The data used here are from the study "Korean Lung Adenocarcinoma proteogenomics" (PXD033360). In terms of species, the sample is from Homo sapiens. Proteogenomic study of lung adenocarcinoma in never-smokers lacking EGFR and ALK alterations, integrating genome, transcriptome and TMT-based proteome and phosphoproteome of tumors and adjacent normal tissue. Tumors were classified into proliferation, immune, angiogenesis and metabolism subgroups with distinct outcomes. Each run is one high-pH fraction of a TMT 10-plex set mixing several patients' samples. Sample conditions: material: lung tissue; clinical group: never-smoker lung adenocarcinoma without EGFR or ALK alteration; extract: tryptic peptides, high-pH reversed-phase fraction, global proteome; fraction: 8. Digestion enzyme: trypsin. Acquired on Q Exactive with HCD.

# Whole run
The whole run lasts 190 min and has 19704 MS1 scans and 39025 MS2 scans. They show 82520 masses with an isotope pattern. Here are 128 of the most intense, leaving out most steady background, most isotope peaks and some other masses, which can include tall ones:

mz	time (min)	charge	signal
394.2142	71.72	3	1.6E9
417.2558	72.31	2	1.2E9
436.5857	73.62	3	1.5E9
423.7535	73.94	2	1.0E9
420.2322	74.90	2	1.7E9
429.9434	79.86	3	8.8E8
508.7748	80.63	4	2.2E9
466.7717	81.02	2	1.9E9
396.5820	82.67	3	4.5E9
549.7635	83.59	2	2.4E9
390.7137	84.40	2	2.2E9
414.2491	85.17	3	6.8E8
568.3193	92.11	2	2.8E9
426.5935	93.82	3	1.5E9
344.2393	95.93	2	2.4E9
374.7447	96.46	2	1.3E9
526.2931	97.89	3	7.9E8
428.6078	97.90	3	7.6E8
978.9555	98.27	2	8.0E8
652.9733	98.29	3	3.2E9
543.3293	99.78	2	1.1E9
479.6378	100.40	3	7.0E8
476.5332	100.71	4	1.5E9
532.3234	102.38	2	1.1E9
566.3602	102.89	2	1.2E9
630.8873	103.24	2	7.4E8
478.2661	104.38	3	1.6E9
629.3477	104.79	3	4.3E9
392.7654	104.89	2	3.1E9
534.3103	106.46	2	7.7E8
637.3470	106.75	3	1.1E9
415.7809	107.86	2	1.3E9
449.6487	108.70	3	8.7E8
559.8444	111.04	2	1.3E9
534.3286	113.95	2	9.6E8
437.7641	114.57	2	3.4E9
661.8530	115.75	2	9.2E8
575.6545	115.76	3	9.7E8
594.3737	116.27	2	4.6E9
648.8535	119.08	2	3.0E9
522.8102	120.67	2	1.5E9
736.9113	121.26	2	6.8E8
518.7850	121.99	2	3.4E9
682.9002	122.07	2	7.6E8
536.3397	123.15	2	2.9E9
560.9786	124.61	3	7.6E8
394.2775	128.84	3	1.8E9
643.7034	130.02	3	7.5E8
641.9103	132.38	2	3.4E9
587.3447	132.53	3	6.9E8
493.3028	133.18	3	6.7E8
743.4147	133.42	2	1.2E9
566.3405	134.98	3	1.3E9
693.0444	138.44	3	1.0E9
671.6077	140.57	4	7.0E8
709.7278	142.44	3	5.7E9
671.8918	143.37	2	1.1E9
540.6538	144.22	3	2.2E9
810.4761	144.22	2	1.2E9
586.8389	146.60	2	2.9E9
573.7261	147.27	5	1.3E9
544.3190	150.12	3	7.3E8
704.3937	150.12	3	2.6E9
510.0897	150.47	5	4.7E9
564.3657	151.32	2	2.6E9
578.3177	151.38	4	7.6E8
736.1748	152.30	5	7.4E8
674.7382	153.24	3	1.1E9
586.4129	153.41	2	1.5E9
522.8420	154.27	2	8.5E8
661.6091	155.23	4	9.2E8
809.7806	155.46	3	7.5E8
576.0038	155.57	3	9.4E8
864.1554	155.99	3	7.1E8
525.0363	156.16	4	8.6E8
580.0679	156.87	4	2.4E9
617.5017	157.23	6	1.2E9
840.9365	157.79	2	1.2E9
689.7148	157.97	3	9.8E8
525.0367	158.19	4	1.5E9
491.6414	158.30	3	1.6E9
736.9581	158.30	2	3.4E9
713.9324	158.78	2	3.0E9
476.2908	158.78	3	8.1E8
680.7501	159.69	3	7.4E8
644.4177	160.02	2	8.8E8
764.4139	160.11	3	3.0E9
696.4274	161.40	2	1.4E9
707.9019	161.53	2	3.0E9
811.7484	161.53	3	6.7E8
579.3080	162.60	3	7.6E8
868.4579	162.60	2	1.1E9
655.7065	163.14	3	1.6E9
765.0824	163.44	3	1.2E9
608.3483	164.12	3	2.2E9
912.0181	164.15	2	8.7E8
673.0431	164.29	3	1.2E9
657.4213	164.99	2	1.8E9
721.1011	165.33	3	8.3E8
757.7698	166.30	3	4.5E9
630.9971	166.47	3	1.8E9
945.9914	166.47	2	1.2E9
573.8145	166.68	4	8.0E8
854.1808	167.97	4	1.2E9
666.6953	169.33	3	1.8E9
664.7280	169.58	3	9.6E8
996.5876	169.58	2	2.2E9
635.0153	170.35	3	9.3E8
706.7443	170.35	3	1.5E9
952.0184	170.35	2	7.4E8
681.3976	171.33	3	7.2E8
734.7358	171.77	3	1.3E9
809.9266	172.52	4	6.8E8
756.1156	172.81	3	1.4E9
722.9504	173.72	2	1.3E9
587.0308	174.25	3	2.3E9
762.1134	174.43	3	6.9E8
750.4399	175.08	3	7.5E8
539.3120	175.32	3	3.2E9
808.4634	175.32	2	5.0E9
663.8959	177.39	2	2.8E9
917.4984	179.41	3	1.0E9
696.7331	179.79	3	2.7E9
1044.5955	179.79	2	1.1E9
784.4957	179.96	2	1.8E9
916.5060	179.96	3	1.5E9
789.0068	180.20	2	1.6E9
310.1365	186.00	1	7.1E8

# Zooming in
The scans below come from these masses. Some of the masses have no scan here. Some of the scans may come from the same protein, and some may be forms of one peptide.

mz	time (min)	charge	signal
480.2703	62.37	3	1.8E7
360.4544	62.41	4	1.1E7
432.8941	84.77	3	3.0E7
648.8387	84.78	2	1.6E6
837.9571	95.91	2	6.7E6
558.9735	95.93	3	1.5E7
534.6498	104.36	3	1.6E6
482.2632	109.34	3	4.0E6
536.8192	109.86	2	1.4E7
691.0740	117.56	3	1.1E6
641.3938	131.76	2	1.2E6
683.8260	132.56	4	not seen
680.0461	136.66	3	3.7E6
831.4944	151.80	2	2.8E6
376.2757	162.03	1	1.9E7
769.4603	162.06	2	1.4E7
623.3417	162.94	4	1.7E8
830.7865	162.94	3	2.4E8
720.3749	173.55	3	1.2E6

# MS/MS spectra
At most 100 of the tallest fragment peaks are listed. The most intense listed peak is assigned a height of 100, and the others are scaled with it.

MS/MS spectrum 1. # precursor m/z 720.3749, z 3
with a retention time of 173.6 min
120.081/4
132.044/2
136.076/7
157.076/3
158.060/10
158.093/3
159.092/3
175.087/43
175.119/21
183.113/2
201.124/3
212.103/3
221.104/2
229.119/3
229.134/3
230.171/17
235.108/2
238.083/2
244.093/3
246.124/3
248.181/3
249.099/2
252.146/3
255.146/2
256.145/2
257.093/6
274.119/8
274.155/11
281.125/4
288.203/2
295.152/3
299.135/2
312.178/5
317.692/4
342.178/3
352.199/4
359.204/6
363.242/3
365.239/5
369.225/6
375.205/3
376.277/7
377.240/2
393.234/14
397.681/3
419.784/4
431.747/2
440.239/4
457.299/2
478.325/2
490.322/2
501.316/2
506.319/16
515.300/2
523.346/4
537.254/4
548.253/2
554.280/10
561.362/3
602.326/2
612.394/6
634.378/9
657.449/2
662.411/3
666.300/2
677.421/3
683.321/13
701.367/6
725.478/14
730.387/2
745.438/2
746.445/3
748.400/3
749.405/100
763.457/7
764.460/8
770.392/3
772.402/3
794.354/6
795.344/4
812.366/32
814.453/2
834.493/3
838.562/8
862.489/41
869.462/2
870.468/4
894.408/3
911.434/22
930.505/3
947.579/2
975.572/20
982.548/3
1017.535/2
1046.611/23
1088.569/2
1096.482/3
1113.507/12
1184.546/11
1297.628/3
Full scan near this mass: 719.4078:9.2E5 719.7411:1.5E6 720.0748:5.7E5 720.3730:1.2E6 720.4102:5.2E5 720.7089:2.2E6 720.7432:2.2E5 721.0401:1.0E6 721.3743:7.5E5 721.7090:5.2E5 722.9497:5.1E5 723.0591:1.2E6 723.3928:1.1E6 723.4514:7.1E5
Top candidate: [+229.1629]-YLQDLLAW[+15.9949]VEENQHR (confidence 0.90)
Source protein: Plectin (PLEC, Q15149)
What each peak is: 175.119 = y1; 312.178 = y2; 440.239 = y3; 554.280 = y4; 683.321 = y5; 812.366 = y6; 911.434 = y7; 1113.507 = y8; 1184.546 = y9; 1297.628 = y10; 393.234 = b1; 506.319 = b2; 634.378 = b3; 749.405 = b4; 862.489 = b5; 975.572 = b6; 1046.611 = b7; 158.093 = y1-NH3; 295.152 = y2-NH3; 537.254 = y4-NH3; 666.300 = y5-NH3; 794.354 = y6-H2O; 795.344 = y6-NH3; 397.681 = y6-H2O^2; 894.408 = y7-NH3; 1096.482 = y8-NH3; 548.253 = y8-H2O^2; 365.239 = a1; 478.325 = a2; 834.493 = a5; 947.579 = a6; 201.124 = DL-CO internal; 229.119 = DL internal; 244.093 = QD internal; 246.124 = AW[+15.9949]-CO internal; 274.119 = AW[+15.9949] internal; 136.076 = Y immonium; 159.092 = W immonium; 230.171 = intact tag

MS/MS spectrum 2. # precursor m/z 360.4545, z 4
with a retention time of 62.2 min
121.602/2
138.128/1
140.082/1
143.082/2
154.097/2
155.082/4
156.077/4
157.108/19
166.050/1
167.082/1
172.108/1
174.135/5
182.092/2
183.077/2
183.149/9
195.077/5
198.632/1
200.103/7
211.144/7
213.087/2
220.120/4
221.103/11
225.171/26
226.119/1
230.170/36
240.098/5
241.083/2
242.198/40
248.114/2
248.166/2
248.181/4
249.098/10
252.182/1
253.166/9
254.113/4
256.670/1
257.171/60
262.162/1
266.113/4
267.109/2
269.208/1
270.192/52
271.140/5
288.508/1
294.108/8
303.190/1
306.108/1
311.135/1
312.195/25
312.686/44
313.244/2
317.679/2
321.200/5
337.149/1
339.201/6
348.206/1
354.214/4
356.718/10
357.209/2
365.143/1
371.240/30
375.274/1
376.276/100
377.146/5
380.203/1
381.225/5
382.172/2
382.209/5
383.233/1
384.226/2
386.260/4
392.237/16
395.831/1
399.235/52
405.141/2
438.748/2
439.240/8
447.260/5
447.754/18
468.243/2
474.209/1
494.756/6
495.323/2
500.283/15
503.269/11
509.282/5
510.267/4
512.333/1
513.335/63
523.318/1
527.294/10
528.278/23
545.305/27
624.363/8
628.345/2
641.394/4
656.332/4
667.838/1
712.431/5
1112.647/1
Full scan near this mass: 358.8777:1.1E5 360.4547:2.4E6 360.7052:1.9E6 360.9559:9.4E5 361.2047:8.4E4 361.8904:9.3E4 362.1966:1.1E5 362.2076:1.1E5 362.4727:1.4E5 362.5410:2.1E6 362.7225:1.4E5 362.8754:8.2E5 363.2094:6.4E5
Top candidate: RLEEQAAQHK[+229.1629] (confidence 0.99)
Source protein: Plectin (PLEC, Q15149)
What each peak is: 376.276 = y1; 513.335 = y2; 257.171 = y2^2; 641.394 = y3; 321.200 = y3^2; 712.431 = y4; 356.718 = y4^2; 392.237 = y5^2; 270.192 = b2; 399.235 = b3; 528.278 = b4; 656.332 = b5; 495.323 = y2-H2O; 624.363 = y3-NH3; 312.686 = y3-NH3^2; 348.206 = y4-NH3^2; 447.754 = y6-NH3^2; 252.182 = b2-H2O; 253.166 = b2-NH3; 381.225 = b3-H2O; 382.209 = b3-NH3; 510.267 = b4-H2O; 242.198 = a2; 371.240 = a3; 500.283 = a4; 628.345 = a5; 143.082 = AA internal; 172.108 = QA-CO internal; 200.103 = QA internal; 271.140 = QAA internal; 230.170 = intact tag

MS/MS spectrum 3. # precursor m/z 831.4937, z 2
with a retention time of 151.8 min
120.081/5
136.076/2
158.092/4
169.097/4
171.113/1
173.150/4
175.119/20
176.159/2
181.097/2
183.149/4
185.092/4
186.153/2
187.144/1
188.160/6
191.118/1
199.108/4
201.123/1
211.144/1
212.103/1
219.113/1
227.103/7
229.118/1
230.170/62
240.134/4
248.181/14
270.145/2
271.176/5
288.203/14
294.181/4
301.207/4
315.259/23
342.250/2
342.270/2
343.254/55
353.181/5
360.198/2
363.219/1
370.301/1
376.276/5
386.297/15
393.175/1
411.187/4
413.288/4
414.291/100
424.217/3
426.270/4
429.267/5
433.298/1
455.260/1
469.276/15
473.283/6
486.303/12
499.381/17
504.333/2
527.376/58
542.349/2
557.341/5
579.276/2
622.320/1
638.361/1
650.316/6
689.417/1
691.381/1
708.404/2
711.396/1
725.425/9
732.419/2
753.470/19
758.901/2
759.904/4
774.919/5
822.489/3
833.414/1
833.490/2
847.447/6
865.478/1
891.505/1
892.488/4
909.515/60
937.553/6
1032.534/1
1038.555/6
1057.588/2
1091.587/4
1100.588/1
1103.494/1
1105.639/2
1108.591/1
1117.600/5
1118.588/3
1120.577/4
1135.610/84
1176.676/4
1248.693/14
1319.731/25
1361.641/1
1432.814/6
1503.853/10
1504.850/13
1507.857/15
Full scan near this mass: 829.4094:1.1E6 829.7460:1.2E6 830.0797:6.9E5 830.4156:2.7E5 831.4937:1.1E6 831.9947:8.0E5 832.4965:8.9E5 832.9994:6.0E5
Top candidate: [+229.1629]-LALPEPSPAAPTLR (confidence 0.99)
Source protein: Plectin (PLEC, Q15149)
What each peak is: 175.119 = y1; 288.203 = y2; 486.303 = y4; 557.341 = y5; 725.425 = y7; 363.219 = y7^2; 909.515 = y9; 455.260 = y9^2; 1038.555 = y10; 1135.610 = y11; 1248.693 = y12; 1319.731 = y13; 343.254 = b1; 414.291 = b2; 527.376 = b3; 753.470 = b5; 937.553 = b7; 1105.639 = b9; 1176.676 = b10; 158.092 = y1-NH3; 271.176 = y2-NH3; 469.276 = y4-NH3; 708.404 = y7-NH3; 891.505 = y9-H2O; 892.488 = y9-NH3; 1117.600 = y11-H2O; 1118.588 = y11-NH3; 315.259 = a1; 386.297 = a2; 499.381 = a3; 822.489 = parent-H2O^2; 169.097 = PA internal; 171.113 = PT-CO internal; 181.097 = PT-H2O internal; 183.149 = LP-CO internal; 185.092 = PS internal; 199.108 = PT internal; 211.144 = LP internal; 227.103 = PE internal; 240.134 = PAA internal; 270.145 = APT internal; 353.181 = PSPA internal; 411.187 = PEPS internal; 424.217 = PSPAA internal; 579.276 = PEPSPA internal; 230.170 = intact tag

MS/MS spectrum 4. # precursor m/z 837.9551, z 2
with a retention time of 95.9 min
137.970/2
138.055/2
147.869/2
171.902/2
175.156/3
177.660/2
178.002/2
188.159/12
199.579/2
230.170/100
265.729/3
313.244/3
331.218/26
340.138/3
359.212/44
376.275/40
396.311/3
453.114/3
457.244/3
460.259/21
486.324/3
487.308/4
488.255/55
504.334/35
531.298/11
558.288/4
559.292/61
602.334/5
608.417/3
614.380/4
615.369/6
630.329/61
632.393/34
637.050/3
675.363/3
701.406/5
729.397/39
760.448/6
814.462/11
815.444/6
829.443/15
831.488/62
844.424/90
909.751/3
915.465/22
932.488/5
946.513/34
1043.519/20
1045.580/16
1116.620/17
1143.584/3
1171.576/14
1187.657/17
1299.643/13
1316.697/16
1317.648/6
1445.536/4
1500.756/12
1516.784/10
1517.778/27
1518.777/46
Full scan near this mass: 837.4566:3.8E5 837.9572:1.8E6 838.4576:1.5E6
Top candidate: [+229.1629]-EEAAVDAQQQK[+229.1629] (confidence 0.99)
Source protein: Plectin (PLEC, Q15149)
What each peak is: 376.275 = y1; 504.334 = y2; 632.393 = y3; 760.448 = y4; 831.488 = y5; 946.513 = y6; 1045.580 = y7; 1116.620 = y8; 1187.657 = y9; 1316.697 = y10; 359.212 = b1; 488.255 = b2; 559.292 = b3; 630.329 = b4; 729.397 = b5; 844.424 = b6; 915.465 = b7; 1043.519 = b8; 1171.576 = b9; 1299.643 = b10; 486.324 = y2-H2O; 487.308 = y2-NH3; 614.380 = y3-H2O; 615.369 = y3-NH3; 814.462 = y5-NH3; 331.218 = a1; 460.259 = a2; 531.298 = a3; 602.334 = a4; 701.406 = a5; 1143.584 = a9; 829.443 = parent-NH3^2; 230.170 = intact tag

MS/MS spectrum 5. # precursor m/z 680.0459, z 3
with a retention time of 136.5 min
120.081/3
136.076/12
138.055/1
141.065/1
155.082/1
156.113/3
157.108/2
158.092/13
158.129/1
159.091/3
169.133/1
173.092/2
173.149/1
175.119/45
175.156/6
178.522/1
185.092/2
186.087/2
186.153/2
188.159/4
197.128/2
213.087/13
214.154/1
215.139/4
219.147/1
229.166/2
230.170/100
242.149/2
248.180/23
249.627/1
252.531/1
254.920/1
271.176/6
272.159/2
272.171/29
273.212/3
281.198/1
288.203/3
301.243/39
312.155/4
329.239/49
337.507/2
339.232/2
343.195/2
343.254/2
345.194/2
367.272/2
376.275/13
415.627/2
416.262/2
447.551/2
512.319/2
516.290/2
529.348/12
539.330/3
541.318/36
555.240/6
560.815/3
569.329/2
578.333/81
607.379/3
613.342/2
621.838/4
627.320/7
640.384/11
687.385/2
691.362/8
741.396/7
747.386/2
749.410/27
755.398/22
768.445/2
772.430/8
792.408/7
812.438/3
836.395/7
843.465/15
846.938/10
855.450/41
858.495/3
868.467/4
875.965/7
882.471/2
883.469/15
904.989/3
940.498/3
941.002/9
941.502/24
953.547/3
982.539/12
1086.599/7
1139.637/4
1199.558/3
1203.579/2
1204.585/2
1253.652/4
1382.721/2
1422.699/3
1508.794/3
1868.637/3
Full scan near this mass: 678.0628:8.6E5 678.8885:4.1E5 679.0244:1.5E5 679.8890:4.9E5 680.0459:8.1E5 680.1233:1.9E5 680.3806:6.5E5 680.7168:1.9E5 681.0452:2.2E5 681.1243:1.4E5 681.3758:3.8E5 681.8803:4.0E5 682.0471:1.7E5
Top candidate: [+229.1629]-VPDVQDGVRANELQLR (confidence 0.99)
Source protein: Plectin (PLEC, Q15149)
What each peak is: 175.119 = y1; 288.203 = y2; 416.262 = y3; 529.348 = y4; 772.430 = y6; 843.465 = y7; 578.333 = y10^2; 749.410 = y13^2; 855.450 = y15^2; 329.239 = b1; 541.318 = b3; 640.384 = b4; 768.445 = b5; 883.469 = b6; 940.498 = b7; 755.398 = b12^2; 875.965 = b14^2; 157.108 = y1-H2O; 158.092 = y1-NH3; 271.176 = y2-NH3; 512.319 = y4-NH3; 982.539 = y8-NH3; 569.329 = y10-H2O^2; 1253.652 = y11-NH3; 691.362 = y12-NH3^2; 846.938 = y15-NH3^2; 301.243 = a1; 185.092 = PD-CO internal; 186.087 = AN internal; 213.087 = PD internal; 214.154 = LQ-CO internal; 242.149 = LQ internal; 312.155 = PDV internal; 555.240 = PDVQD internal; 230.170 = intact tag

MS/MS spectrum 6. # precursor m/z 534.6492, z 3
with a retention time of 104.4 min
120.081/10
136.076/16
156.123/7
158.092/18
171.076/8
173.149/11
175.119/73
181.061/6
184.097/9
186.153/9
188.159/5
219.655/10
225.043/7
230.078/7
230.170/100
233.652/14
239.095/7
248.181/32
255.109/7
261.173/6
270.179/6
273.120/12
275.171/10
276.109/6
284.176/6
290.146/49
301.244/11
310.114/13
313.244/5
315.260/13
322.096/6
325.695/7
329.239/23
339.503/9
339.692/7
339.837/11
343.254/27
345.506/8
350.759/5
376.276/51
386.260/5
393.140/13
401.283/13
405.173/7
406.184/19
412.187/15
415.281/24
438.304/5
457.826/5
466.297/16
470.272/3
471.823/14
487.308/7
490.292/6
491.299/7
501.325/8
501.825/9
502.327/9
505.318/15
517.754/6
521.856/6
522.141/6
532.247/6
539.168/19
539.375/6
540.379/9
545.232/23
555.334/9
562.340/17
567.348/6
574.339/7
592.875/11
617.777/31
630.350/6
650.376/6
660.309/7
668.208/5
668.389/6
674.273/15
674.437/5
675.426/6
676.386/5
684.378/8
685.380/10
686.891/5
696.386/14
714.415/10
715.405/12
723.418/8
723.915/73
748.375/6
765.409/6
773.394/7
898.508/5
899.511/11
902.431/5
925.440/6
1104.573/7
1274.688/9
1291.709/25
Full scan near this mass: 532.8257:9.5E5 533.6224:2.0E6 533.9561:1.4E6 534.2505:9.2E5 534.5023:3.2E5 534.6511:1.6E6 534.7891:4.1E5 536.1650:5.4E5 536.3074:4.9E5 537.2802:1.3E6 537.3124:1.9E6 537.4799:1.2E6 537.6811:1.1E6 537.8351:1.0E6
Top candidate: [+229.1629]-IK[+229.1629]ELQNAGDR (confidence 0.99)
Source protein: Plectin (PLEC, Q15149)
What each peak is: 175.119 = y1; 290.146 = y2; 532.247 = y5; 660.309 = y6; 773.394 = y7; 902.431 = y8; 630.350 = y9^2; 343.254 = b1; 350.759 = b2^2; 415.281 = b3^2; 471.823 = b4^2; 592.875 = b6^2; 714.415 = b9^2; 158.092 = y1-NH3; 273.120 = y2-NH3; 315.260 = a1; 230.170 = intact tag

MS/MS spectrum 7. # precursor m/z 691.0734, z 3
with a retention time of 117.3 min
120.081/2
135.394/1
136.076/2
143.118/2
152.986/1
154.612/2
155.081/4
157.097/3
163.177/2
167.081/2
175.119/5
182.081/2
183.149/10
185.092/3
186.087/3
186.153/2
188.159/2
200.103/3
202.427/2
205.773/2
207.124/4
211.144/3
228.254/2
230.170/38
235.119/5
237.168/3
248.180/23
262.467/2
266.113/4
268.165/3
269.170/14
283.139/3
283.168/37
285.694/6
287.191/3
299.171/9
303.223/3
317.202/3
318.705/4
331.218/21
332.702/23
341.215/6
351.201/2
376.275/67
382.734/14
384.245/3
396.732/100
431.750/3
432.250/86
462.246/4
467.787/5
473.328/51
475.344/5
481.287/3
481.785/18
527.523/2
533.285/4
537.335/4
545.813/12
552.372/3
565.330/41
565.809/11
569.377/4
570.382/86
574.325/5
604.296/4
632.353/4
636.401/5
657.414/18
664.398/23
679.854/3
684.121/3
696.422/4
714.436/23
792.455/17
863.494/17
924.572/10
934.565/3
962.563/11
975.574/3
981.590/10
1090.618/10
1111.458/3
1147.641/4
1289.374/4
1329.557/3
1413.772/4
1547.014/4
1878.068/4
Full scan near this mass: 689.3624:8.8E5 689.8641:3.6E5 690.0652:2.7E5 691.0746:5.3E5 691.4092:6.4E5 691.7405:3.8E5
Top candidate: [+229.1629]-TPHVQAVQGPLGSPPK[+229.1629] (confidence 0.99)
Source protein: Plectin (PLEC, Q15149)
What each peak is: 376.275 = y1; 473.328 = y2; 237.168 = y2^2; 570.382 = y3; 285.694 = y3^2; 657.414 = y4; 714.436 = y5; 924.572 = y7; 981.590 = y8; 331.218 = b1; 565.330 = b3; 283.168 = b3^2; 664.398 = b4; 332.702 = b4^2; 792.455 = b5; 396.732 = b5^2; 863.494 = b6; 432.250 = b6^2; 962.563 = b7; 481.785 = b7^2; 1090.618 = b8; 545.813 = b8^2; 1147.641 = b9; 574.325 = b9^2; 552.372 = y3-H2O; 696.422 = y5-H2O; 565.809 = b9-NH3^2; 303.223 = a1; 537.335 = a3; 636.401 = a4; 934.565 = a7; 155.081 = GP internal; 157.097 = SP-CO internal; 167.081 = SP-H2O internal; 183.149 = PL-CO internal; 185.092 = SP internal; 186.087 = QG internal; 200.103 = QA internal; 207.124 = PH-CO internal; 211.144 = PL internal; 235.119 = PH internal; 268.165 = GPL internal; 283.139 = QGP internal; 299.171 = VQA internal; 462.246 = PHVQ internal; 533.285 = PHVQA internal; 632.353 = PHVQAV internal; 230.170 = intact tag

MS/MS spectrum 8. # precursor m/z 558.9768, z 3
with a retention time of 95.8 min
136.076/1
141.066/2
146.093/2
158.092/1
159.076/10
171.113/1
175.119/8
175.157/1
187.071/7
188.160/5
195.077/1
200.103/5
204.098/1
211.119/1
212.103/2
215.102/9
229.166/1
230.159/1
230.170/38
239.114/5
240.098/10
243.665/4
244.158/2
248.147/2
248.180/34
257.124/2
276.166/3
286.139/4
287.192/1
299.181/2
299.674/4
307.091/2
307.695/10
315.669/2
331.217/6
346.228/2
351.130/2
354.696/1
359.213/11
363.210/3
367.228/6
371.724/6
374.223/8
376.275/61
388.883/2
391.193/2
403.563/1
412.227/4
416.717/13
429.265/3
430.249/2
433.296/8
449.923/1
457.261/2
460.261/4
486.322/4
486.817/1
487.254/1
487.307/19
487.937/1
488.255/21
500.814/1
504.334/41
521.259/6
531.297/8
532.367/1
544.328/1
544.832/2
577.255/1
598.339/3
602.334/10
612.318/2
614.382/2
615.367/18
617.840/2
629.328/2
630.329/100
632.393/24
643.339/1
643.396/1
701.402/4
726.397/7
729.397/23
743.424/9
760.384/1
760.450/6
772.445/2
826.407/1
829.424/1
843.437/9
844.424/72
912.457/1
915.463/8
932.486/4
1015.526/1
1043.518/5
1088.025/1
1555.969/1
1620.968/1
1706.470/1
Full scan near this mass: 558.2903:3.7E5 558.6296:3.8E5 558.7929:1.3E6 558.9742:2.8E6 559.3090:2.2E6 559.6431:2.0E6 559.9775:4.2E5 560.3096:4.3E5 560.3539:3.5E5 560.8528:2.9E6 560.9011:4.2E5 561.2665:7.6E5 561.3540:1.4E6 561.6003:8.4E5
The same neutral mass as scan 4, in a different charge state and at about the same time. The peaks in common include scan 4's b5, b6, b7, b8, y1, y2, y3 and y4.
Top candidate: [+229.1629]-EEAAVDAQQQK[+229.1629] (confidence 0.90)
Source protein: Plectin (PLEC, Q15149)
What each peak is: 376.275 = y1; 504.334 = y2; 632.393 = y3; 760.450 = y4; 359.213 = b1; 488.255 = b2; 630.329 = b4; 729.397 = b5; 844.424 = b6; 915.463 = b7; 1043.518 = b8; 486.322 = y2-H2O; 487.307 = y2-NH3; 244.158 = y2-NH3^2; 614.382 = y3-H2O; 615.367 = y3-NH3; 743.424 = y4-NH3; 612.318 = b4-H2O; 826.407 = b6-H2O; 331.217 = a1; 460.261 = a2; 531.297 = a3; 602.334 = a4; 701.402 = a5; 1015.526 = a8; 159.076 = DA-CO internal; 171.113 = AV internal; 187.071 = DA internal; 200.103 = AQ internal; 215.102 = VD internal; 257.124 = QQ internal; 286.139 = AVD internal; 230.170 = intact tag

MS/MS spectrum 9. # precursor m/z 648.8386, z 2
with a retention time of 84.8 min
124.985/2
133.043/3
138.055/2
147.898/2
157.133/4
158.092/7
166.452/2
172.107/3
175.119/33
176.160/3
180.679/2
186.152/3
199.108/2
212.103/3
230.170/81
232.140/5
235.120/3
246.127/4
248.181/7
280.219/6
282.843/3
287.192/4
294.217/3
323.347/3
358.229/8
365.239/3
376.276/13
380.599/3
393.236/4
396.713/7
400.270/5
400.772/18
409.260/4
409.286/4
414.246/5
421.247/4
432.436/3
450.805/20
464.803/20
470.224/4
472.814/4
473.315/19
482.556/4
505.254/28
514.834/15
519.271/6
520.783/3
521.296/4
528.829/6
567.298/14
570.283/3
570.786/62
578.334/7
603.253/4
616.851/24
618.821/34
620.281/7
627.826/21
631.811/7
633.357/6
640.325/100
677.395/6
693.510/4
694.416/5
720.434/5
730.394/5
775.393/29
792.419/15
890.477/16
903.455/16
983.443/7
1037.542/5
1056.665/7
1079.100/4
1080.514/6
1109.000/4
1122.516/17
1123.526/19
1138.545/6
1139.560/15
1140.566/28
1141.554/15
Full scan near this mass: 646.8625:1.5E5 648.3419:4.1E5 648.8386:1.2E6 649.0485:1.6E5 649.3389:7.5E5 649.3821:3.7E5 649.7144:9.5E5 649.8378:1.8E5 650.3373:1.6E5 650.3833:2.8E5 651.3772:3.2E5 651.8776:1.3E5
Top candidate: [+229.1629]-GAYRDC[+57.0215]LGR (confidence 0.99)
Source protein: Plectin (PLEC, Q15149)
What each peak is: 175.119 = y1; 232.140 = y2; 505.254 = y4; 620.281 = y5; 470.224 = y7^2; 287.192 = b1; 358.229 = b2; 521.296 = b3; 677.395 = b4; 792.419 = b5; 396.713 = b5^2; 158.092 = y1-NH3; 603.253 = y5-NH3; 775.393 = b5-NH3; 640.325 = parent-NH3^2; 133.043 = C(cam) immonium; 230.170 = intact tag

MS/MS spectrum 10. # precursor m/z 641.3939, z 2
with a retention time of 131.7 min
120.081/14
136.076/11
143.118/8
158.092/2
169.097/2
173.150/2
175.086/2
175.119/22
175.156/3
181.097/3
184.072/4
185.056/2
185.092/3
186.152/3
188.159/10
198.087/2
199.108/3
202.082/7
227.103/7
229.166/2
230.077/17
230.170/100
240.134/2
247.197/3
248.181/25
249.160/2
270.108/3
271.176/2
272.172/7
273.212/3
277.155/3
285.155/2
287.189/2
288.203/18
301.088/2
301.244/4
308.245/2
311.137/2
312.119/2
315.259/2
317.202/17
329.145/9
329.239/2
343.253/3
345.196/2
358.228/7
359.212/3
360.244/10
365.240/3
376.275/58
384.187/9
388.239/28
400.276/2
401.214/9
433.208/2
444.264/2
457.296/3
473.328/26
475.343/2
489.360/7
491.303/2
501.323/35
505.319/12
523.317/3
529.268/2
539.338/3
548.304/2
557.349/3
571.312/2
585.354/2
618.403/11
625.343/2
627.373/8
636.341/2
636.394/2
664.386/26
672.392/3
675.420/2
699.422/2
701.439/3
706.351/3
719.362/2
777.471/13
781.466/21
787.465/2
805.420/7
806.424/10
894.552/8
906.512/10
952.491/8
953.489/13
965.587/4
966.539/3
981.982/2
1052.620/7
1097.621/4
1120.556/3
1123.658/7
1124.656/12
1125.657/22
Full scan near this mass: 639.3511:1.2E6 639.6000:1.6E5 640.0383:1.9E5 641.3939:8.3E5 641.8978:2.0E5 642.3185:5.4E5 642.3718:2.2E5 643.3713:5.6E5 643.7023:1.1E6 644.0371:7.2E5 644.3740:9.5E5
Top candidate: [+229.1629]-SAIYLEK[+229.1629] (confidence 0.99)
Source protein: Plectin (PLEC, Q15149)
What each peak is: 376.275 = y1; 505.319 = y2; 618.403 = y3; 781.466 = y4; 894.552 = y5; 965.587 = y6; 317.202 = b1; 388.239 = b2; 501.323 = b3; 664.386 = b4; 777.471 = b5; 906.512 = b6; 360.244 = a2; 473.328 = a3; 636.394 = a4; 136.076 = Y immonium; 230.170 = intact tag

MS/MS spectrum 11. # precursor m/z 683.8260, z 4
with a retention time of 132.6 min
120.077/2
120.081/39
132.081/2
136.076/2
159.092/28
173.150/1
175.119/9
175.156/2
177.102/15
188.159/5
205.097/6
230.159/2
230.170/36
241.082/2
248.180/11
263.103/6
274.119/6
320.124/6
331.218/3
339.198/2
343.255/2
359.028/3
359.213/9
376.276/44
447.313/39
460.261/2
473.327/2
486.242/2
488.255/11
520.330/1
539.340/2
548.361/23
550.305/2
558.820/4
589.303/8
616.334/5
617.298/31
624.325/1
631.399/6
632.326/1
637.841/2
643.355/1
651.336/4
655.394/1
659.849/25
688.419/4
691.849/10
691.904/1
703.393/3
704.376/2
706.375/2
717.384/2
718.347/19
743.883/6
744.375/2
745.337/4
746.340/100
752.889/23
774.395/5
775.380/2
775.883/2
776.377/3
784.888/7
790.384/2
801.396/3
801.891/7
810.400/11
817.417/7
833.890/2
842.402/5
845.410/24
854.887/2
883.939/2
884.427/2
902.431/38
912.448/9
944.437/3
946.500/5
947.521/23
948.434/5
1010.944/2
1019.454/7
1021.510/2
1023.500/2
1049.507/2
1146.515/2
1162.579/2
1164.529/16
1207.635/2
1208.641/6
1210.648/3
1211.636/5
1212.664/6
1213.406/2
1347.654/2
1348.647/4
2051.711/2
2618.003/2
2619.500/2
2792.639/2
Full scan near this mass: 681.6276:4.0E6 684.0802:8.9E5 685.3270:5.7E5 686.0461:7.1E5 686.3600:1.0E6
Top candidate: [+229.1629]-EEEEVGFDWSDRNTNM[+15.9949]TAK[+229.1629] (confidence 0.99)
Source protein: Plectin (PLEC, Q15149)
What each peak is: 376.276 = y1; 447.313 = y2; 548.361 = y3; 691.849 = y10^2; 784.888 = y11^2; 842.402 = y12^2; 359.213 = b1; 488.255 = b2; 617.298 = b3; 746.340 = b4; 845.410 = b5; 902.431 = b6; 1049.507 = b7; 1164.529 = b8; 854.887 = b12^2; 1019.454 = b15^2; 631.399 = y4-CH4SO; 339.198 = y4-H2O^2; 659.849 = y10-CH4SO^2; 752.889 = y11-CH4SO^2; 775.883 = y11-H2O^2; 776.377 = y11-NH3^2; 810.400 = y12-CH4SO^2; 833.890 = y12-NH3^2; 884.427 = b6-H2O; 1146.515 = b8-H2O; 1010.944 = b15-NH3^2; 331.218 = a1; 460.261 = a2; 589.303 = a3; 718.347 = a4; 817.417 = a5; 1021.510 = a7; 177.102 = GF-CO internal; 205.097 = GF internal; 263.103 = FD internal; 274.119 = WS internal; 320.124 = GFD internal; 486.242 = RNTN internal; 120.081 = F immonium; 159.092 = W immonium; 230.170 = intact tag

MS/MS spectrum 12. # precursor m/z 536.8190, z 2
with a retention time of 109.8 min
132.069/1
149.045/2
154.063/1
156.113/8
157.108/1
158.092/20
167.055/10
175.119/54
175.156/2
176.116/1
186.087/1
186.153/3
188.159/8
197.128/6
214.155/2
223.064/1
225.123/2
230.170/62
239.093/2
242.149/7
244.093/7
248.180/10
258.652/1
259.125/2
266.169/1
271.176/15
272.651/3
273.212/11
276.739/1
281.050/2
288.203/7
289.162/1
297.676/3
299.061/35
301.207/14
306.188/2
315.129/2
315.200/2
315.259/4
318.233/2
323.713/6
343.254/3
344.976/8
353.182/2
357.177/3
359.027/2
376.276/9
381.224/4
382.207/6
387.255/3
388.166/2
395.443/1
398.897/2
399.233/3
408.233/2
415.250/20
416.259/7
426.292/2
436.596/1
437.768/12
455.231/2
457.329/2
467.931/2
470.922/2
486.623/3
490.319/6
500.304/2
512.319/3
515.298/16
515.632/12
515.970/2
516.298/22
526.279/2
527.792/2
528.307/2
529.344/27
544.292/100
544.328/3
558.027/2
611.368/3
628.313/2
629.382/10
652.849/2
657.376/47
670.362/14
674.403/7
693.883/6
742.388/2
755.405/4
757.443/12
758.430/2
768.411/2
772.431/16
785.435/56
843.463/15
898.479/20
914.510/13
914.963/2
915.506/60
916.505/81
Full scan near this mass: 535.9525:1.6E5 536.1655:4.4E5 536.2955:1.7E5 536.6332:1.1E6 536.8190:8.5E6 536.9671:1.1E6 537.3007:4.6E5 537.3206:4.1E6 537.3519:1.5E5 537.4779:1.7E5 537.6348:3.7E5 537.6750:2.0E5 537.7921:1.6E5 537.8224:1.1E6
Relative to scan 5, the neutral mass is about 965.49 Da lighter. The peaks in common include that scan's y1, y2, y3, y4 and y6.
Top candidate: [+229.1629]-ANELQLR (confidence 0.98)
Source protein: Plectin (PLEC, Q15149)
What each peak is: 175.119 = y1; 288.203 = y2; 416.259 = y3; 529.344 = y4; 772.431 = y6; 301.207 = b1; 415.250 = b2; 544.292 = b3; 657.376 = b4; 785.435 = b5; 157.108 = y1-H2O; 158.092 = y1-NH3; 271.176 = y2-NH3; 399.233 = y3-NH3; 512.319 = y4-NH3; 755.405 = y6-NH3; 526.279 = b3-H2O; 768.411 = b5-NH3; 273.212 = a1; 387.255 = a2; 516.298 = a3; 629.382 = a4; 757.443 = a5; 528.307 = parent-NH3^2; 214.155 = LQ-CO internal; 242.149 = LQ internal; 244.093 = NE internal; 357.177 = NEL internal; 230.170 = intact tag

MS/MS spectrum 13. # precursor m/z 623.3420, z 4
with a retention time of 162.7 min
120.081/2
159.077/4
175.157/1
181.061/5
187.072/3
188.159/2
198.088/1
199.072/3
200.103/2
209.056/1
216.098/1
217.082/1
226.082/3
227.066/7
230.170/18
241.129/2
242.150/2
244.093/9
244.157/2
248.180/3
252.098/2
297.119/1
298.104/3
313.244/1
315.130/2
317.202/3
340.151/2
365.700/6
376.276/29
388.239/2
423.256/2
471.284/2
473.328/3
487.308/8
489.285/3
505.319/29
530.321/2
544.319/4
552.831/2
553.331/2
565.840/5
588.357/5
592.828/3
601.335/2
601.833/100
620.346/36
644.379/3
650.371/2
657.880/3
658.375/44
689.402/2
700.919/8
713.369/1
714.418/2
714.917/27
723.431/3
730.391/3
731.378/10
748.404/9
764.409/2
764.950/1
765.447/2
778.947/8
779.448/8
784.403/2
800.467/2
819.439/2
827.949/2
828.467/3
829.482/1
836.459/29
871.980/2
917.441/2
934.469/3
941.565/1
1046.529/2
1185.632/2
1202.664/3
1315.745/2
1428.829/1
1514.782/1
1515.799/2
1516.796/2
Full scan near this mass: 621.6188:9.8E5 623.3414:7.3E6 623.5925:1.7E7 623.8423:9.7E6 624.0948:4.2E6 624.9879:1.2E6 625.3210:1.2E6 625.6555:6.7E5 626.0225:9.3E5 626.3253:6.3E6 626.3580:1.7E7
Top candidate: [+229.1629]-SATVTRLEDLLQDAQDEK[+229.1629] (confidence 0.99)
Source protein: Plectin (PLEC, Q15149)
What each peak is: 376.276 = y1; 505.319 = y2; 620.346 = y3; 748.404 = y4; 819.439 = y5; 934.469 = y6; 317.202 = b1; 388.239 = b2; 489.285 = b3; 588.357 = b4; 689.402 = b5; 423.256 = b6^2; 544.319 = b8^2; 1202.664 = b9; 601.833 = b9^2; 1315.745 = b10; 658.375 = b10^2; 1428.829 = b11; 714.917 = b11^2; 778.947 = b12^2; 836.459 = b13^2; 871.980 = b14^2; 487.308 = y2-H2O; 244.157 = y2-H2O^2; 730.391 = y4-H2O; 731.378 = y4-NH3; 365.700 = y4-H2O^2; 917.441 = y6-NH3; 941.565 = b7-NH3; 1185.632 = b9-NH3; 592.828 = b9-H2O^2; 827.949 = b13-NH3^2; 159.077 = DA-CO internal; 187.072 = DA internal; 200.103 = AQ internal; 216.098 = QD-CO internal; 242.150 = LQ internal; 244.093 = QD internal; 315.130 = QDA internal; 230.170 = intact tag; 779.448 = b12^2 M+1

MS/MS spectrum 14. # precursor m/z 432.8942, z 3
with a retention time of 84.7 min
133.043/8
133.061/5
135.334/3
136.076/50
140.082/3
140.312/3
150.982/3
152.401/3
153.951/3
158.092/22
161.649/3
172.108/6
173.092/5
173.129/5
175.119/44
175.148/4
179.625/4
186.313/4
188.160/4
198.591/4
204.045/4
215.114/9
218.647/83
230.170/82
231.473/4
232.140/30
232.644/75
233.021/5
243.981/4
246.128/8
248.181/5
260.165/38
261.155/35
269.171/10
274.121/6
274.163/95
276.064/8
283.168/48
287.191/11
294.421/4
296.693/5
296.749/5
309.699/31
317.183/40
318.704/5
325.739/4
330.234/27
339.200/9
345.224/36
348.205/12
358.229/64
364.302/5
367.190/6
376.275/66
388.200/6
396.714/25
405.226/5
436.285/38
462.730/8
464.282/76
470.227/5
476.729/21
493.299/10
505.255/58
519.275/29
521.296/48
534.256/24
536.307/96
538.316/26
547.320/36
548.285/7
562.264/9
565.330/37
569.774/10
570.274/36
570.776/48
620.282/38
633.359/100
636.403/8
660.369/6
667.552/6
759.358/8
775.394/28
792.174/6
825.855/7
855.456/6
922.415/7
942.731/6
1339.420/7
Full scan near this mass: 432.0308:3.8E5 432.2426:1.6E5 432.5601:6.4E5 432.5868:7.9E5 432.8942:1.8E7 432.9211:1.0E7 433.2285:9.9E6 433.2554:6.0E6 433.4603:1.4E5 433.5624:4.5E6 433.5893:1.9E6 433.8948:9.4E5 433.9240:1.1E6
Same neutral mass as scan 9, at another charge and at about the same time. Shared peaks include that scan's b2, b3, b5^2, y1, y2, y4, y5 and y7^2.
Top candidate: [+229.1629]-GAYRDC[+57.0215]LGR (confidence 0.99)
Source protein: Plectin (PLEC, Q15149)
What each peak is: 175.119 = y1; 232.140 = y2; 345.224 = y3; 505.255 = y4; 620.282 = y5; 470.227 = y7^2; 287.191 = b1; 358.229 = b2; 521.296 = b3; 339.200 = b4^2; 396.714 = b5^2; 476.729 = b6^2; 158.092 = y1-NH3; 215.114 = y2-NH3; 759.358 = y6-NH3; 922.415 = y7-NH3; 660.369 = b4-NH3; 775.394 = b5-NH3; 388.200 = b5-NH3^2; 330.234 = a2; 493.299 = a3; 133.043 = C(cam) immonium; 136.076 = Y immonium; 230.170 = intact tag

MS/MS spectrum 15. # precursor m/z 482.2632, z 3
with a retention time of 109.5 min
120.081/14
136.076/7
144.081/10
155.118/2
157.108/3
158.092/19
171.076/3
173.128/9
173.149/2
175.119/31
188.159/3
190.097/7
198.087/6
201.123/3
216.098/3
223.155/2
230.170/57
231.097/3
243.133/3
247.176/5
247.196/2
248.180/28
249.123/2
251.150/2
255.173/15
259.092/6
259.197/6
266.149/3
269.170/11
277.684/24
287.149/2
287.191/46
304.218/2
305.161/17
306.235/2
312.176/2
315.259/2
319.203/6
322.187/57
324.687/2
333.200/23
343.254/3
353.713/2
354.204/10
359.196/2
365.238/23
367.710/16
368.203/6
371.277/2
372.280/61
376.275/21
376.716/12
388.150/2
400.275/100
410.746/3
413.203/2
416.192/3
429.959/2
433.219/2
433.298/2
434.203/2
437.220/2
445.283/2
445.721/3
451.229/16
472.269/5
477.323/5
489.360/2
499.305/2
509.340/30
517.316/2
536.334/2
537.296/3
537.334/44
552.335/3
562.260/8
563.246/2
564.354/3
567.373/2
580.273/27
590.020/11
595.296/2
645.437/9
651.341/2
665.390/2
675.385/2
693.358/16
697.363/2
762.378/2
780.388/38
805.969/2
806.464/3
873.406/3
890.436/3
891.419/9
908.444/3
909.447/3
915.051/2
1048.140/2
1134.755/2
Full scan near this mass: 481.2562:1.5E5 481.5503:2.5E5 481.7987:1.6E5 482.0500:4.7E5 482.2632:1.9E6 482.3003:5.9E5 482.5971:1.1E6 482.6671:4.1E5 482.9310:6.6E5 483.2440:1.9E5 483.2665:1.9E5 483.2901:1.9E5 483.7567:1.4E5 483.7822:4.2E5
Top candidate: [+229.1629]-GLHQSIEEFR (confidence 0.99)
Source protein: Plectin (PLEC, Q15149)
What each peak is: 175.119 = y1; 322.187 = y2; 451.229 = y3; 580.273 = y4; 693.358 = y5; 780.388 = y6; 908.444 = y7; 287.191 = b1; 400.275 = b2; 537.334 = b3; 269.170 = b3^2; 665.390 = b4; 333.200 = b4^2; 376.716 = b5^2; 157.108 = y1-H2O; 158.092 = y1-NH3; 305.161 = y2-NH3; 433.219 = y3-H2O; 434.203 = y3-NH3; 562.260 = y4-H2O; 563.246 = y4-NH3; 762.378 = y6-H2O; 890.436 = y7-H2O; 891.419 = y7-NH3; 445.721 = y7-H2O^2; 324.687 = b4-NH3^2; 367.710 = b5-H2O^2; 368.203 = b5-NH3^2; 259.197 = a1; 372.280 = a2; 509.340 = a3; 173.128 = SI-CO internal; 198.087 = QS-H2O internal; 201.123 = SI internal; 216.098 = QS internal; 223.155 = LH-CO internal; 231.097 = EE-CO internal; 243.133 = IE internal; 251.150 = LH internal; 259.092 = EE internal; 120.081 = F immonium; 230.170 = intact tag; 909.447 = y7 M+1

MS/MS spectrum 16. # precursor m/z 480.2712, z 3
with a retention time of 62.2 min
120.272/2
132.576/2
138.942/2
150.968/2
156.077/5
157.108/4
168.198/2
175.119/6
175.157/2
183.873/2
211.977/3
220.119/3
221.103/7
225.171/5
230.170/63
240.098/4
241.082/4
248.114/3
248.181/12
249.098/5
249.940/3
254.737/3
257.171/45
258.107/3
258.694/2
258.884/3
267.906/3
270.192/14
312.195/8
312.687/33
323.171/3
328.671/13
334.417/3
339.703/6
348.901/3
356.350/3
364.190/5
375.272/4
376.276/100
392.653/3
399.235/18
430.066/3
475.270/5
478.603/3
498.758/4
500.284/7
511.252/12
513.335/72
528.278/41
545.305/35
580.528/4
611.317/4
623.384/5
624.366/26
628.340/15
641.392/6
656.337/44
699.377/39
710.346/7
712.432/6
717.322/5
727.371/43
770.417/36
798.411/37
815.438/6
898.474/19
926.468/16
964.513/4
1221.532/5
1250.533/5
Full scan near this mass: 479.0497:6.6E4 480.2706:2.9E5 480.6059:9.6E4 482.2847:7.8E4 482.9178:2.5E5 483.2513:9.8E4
The same neutral mass as scan 2, at another charge and at about the same time. Recurring here: scan 2's b3, b4, b5, y1, y2, y2^2, y3 and y4.
Top candidate: RLEEQAAQHK[+229.1629] (confidence 0.99)
Source protein: Plectin (PLEC, Q15149)
What each peak is: 376.276 = y1; 513.335 = y2; 257.171 = y2^2; 641.392 = y3; 712.432 = y4; 270.192 = b2; 399.235 = b3; 528.278 = b4; 656.337 = b5; 328.671 = b5^2; 727.371 = b6; 364.190 = b6^2; 798.411 = b7; 926.468 = b8; 623.384 = y3-H2O; 624.366 = y3-NH3; 312.687 = y3-NH3^2; 511.252 = b4-NH3; 710.346 = b6-NH3; 500.284 = a4; 628.340 = a5; 699.377 = a6; 770.417 = a7; 898.474 = a8; 240.098 = EQ-H2O internal; 258.107 = EQ internal; 230.170 = intact tag

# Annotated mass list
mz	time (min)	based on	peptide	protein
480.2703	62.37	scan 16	RLEEQAAQHK[+229.1629]	PLEC
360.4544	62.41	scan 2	RLEEQAAQHK[+229.1629]	PLEC
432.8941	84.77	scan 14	[+229.1629]-GAYRDC[+57.0215]LGR	PLEC
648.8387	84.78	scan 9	[+229.1629]-GAYRDC[+57.0215]LGR	PLEC
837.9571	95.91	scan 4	[+229.1629]-EEAAVDAQQQK[+229.1629]	PLEC
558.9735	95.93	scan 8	[+229.1629]-EEAAVDAQQQK[+229.1629]	PLEC
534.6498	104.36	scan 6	[+229.1629]-IK[+229.1629]ELQNAGDR	PLEC
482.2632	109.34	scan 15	[+229.1629]-GLHQSIEEFR	PLEC
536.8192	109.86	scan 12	[+229.1629]-ANELQLR	PLEC
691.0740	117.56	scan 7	[+229.1629]-TPHVQAVQGPLGSPPK[+229.1629]	PLEC
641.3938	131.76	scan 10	[+229.1629]-SAIYLEK[+229.1629]	PLEC
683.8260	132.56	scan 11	[+229.1629]-EEEEVGFDWSDRNTNM[+15.9949]TAK[+229.1629]	PLEC
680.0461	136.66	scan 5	[+229.1629]-VPDVQDGVRANELQLR	PLEC
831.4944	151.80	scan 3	[+229.1629]-LALPEPSPAAPTLR	PLEC
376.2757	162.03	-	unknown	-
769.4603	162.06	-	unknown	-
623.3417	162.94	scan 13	[+229.1629]-SATVTRLEDLLQDAQDEK[+229.1629]	PLEC
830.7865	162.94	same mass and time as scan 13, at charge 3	[+229.1629]-SATVTRLEDLLQDAQDEK[+229.1629]	PLEC
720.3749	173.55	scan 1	[+229.1629]-YLQDLLAW[+15.9949]VEENQHR	PLEC

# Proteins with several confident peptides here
- Scans 1, 2, 3, 4, 5, 6, 7, 8, 9, 10, 11, 12, 13, 14, 15 and 16: 13 peptides of Plectin (PLEC, Q15149). These scans cover residues 113-128, 402-417, 661-675, 697-706, 725-733, 773-791, 809-818, 891-908, 1188-1201, 1218-1224, 1542-1552 and 2016-2025 of its 4684 residues.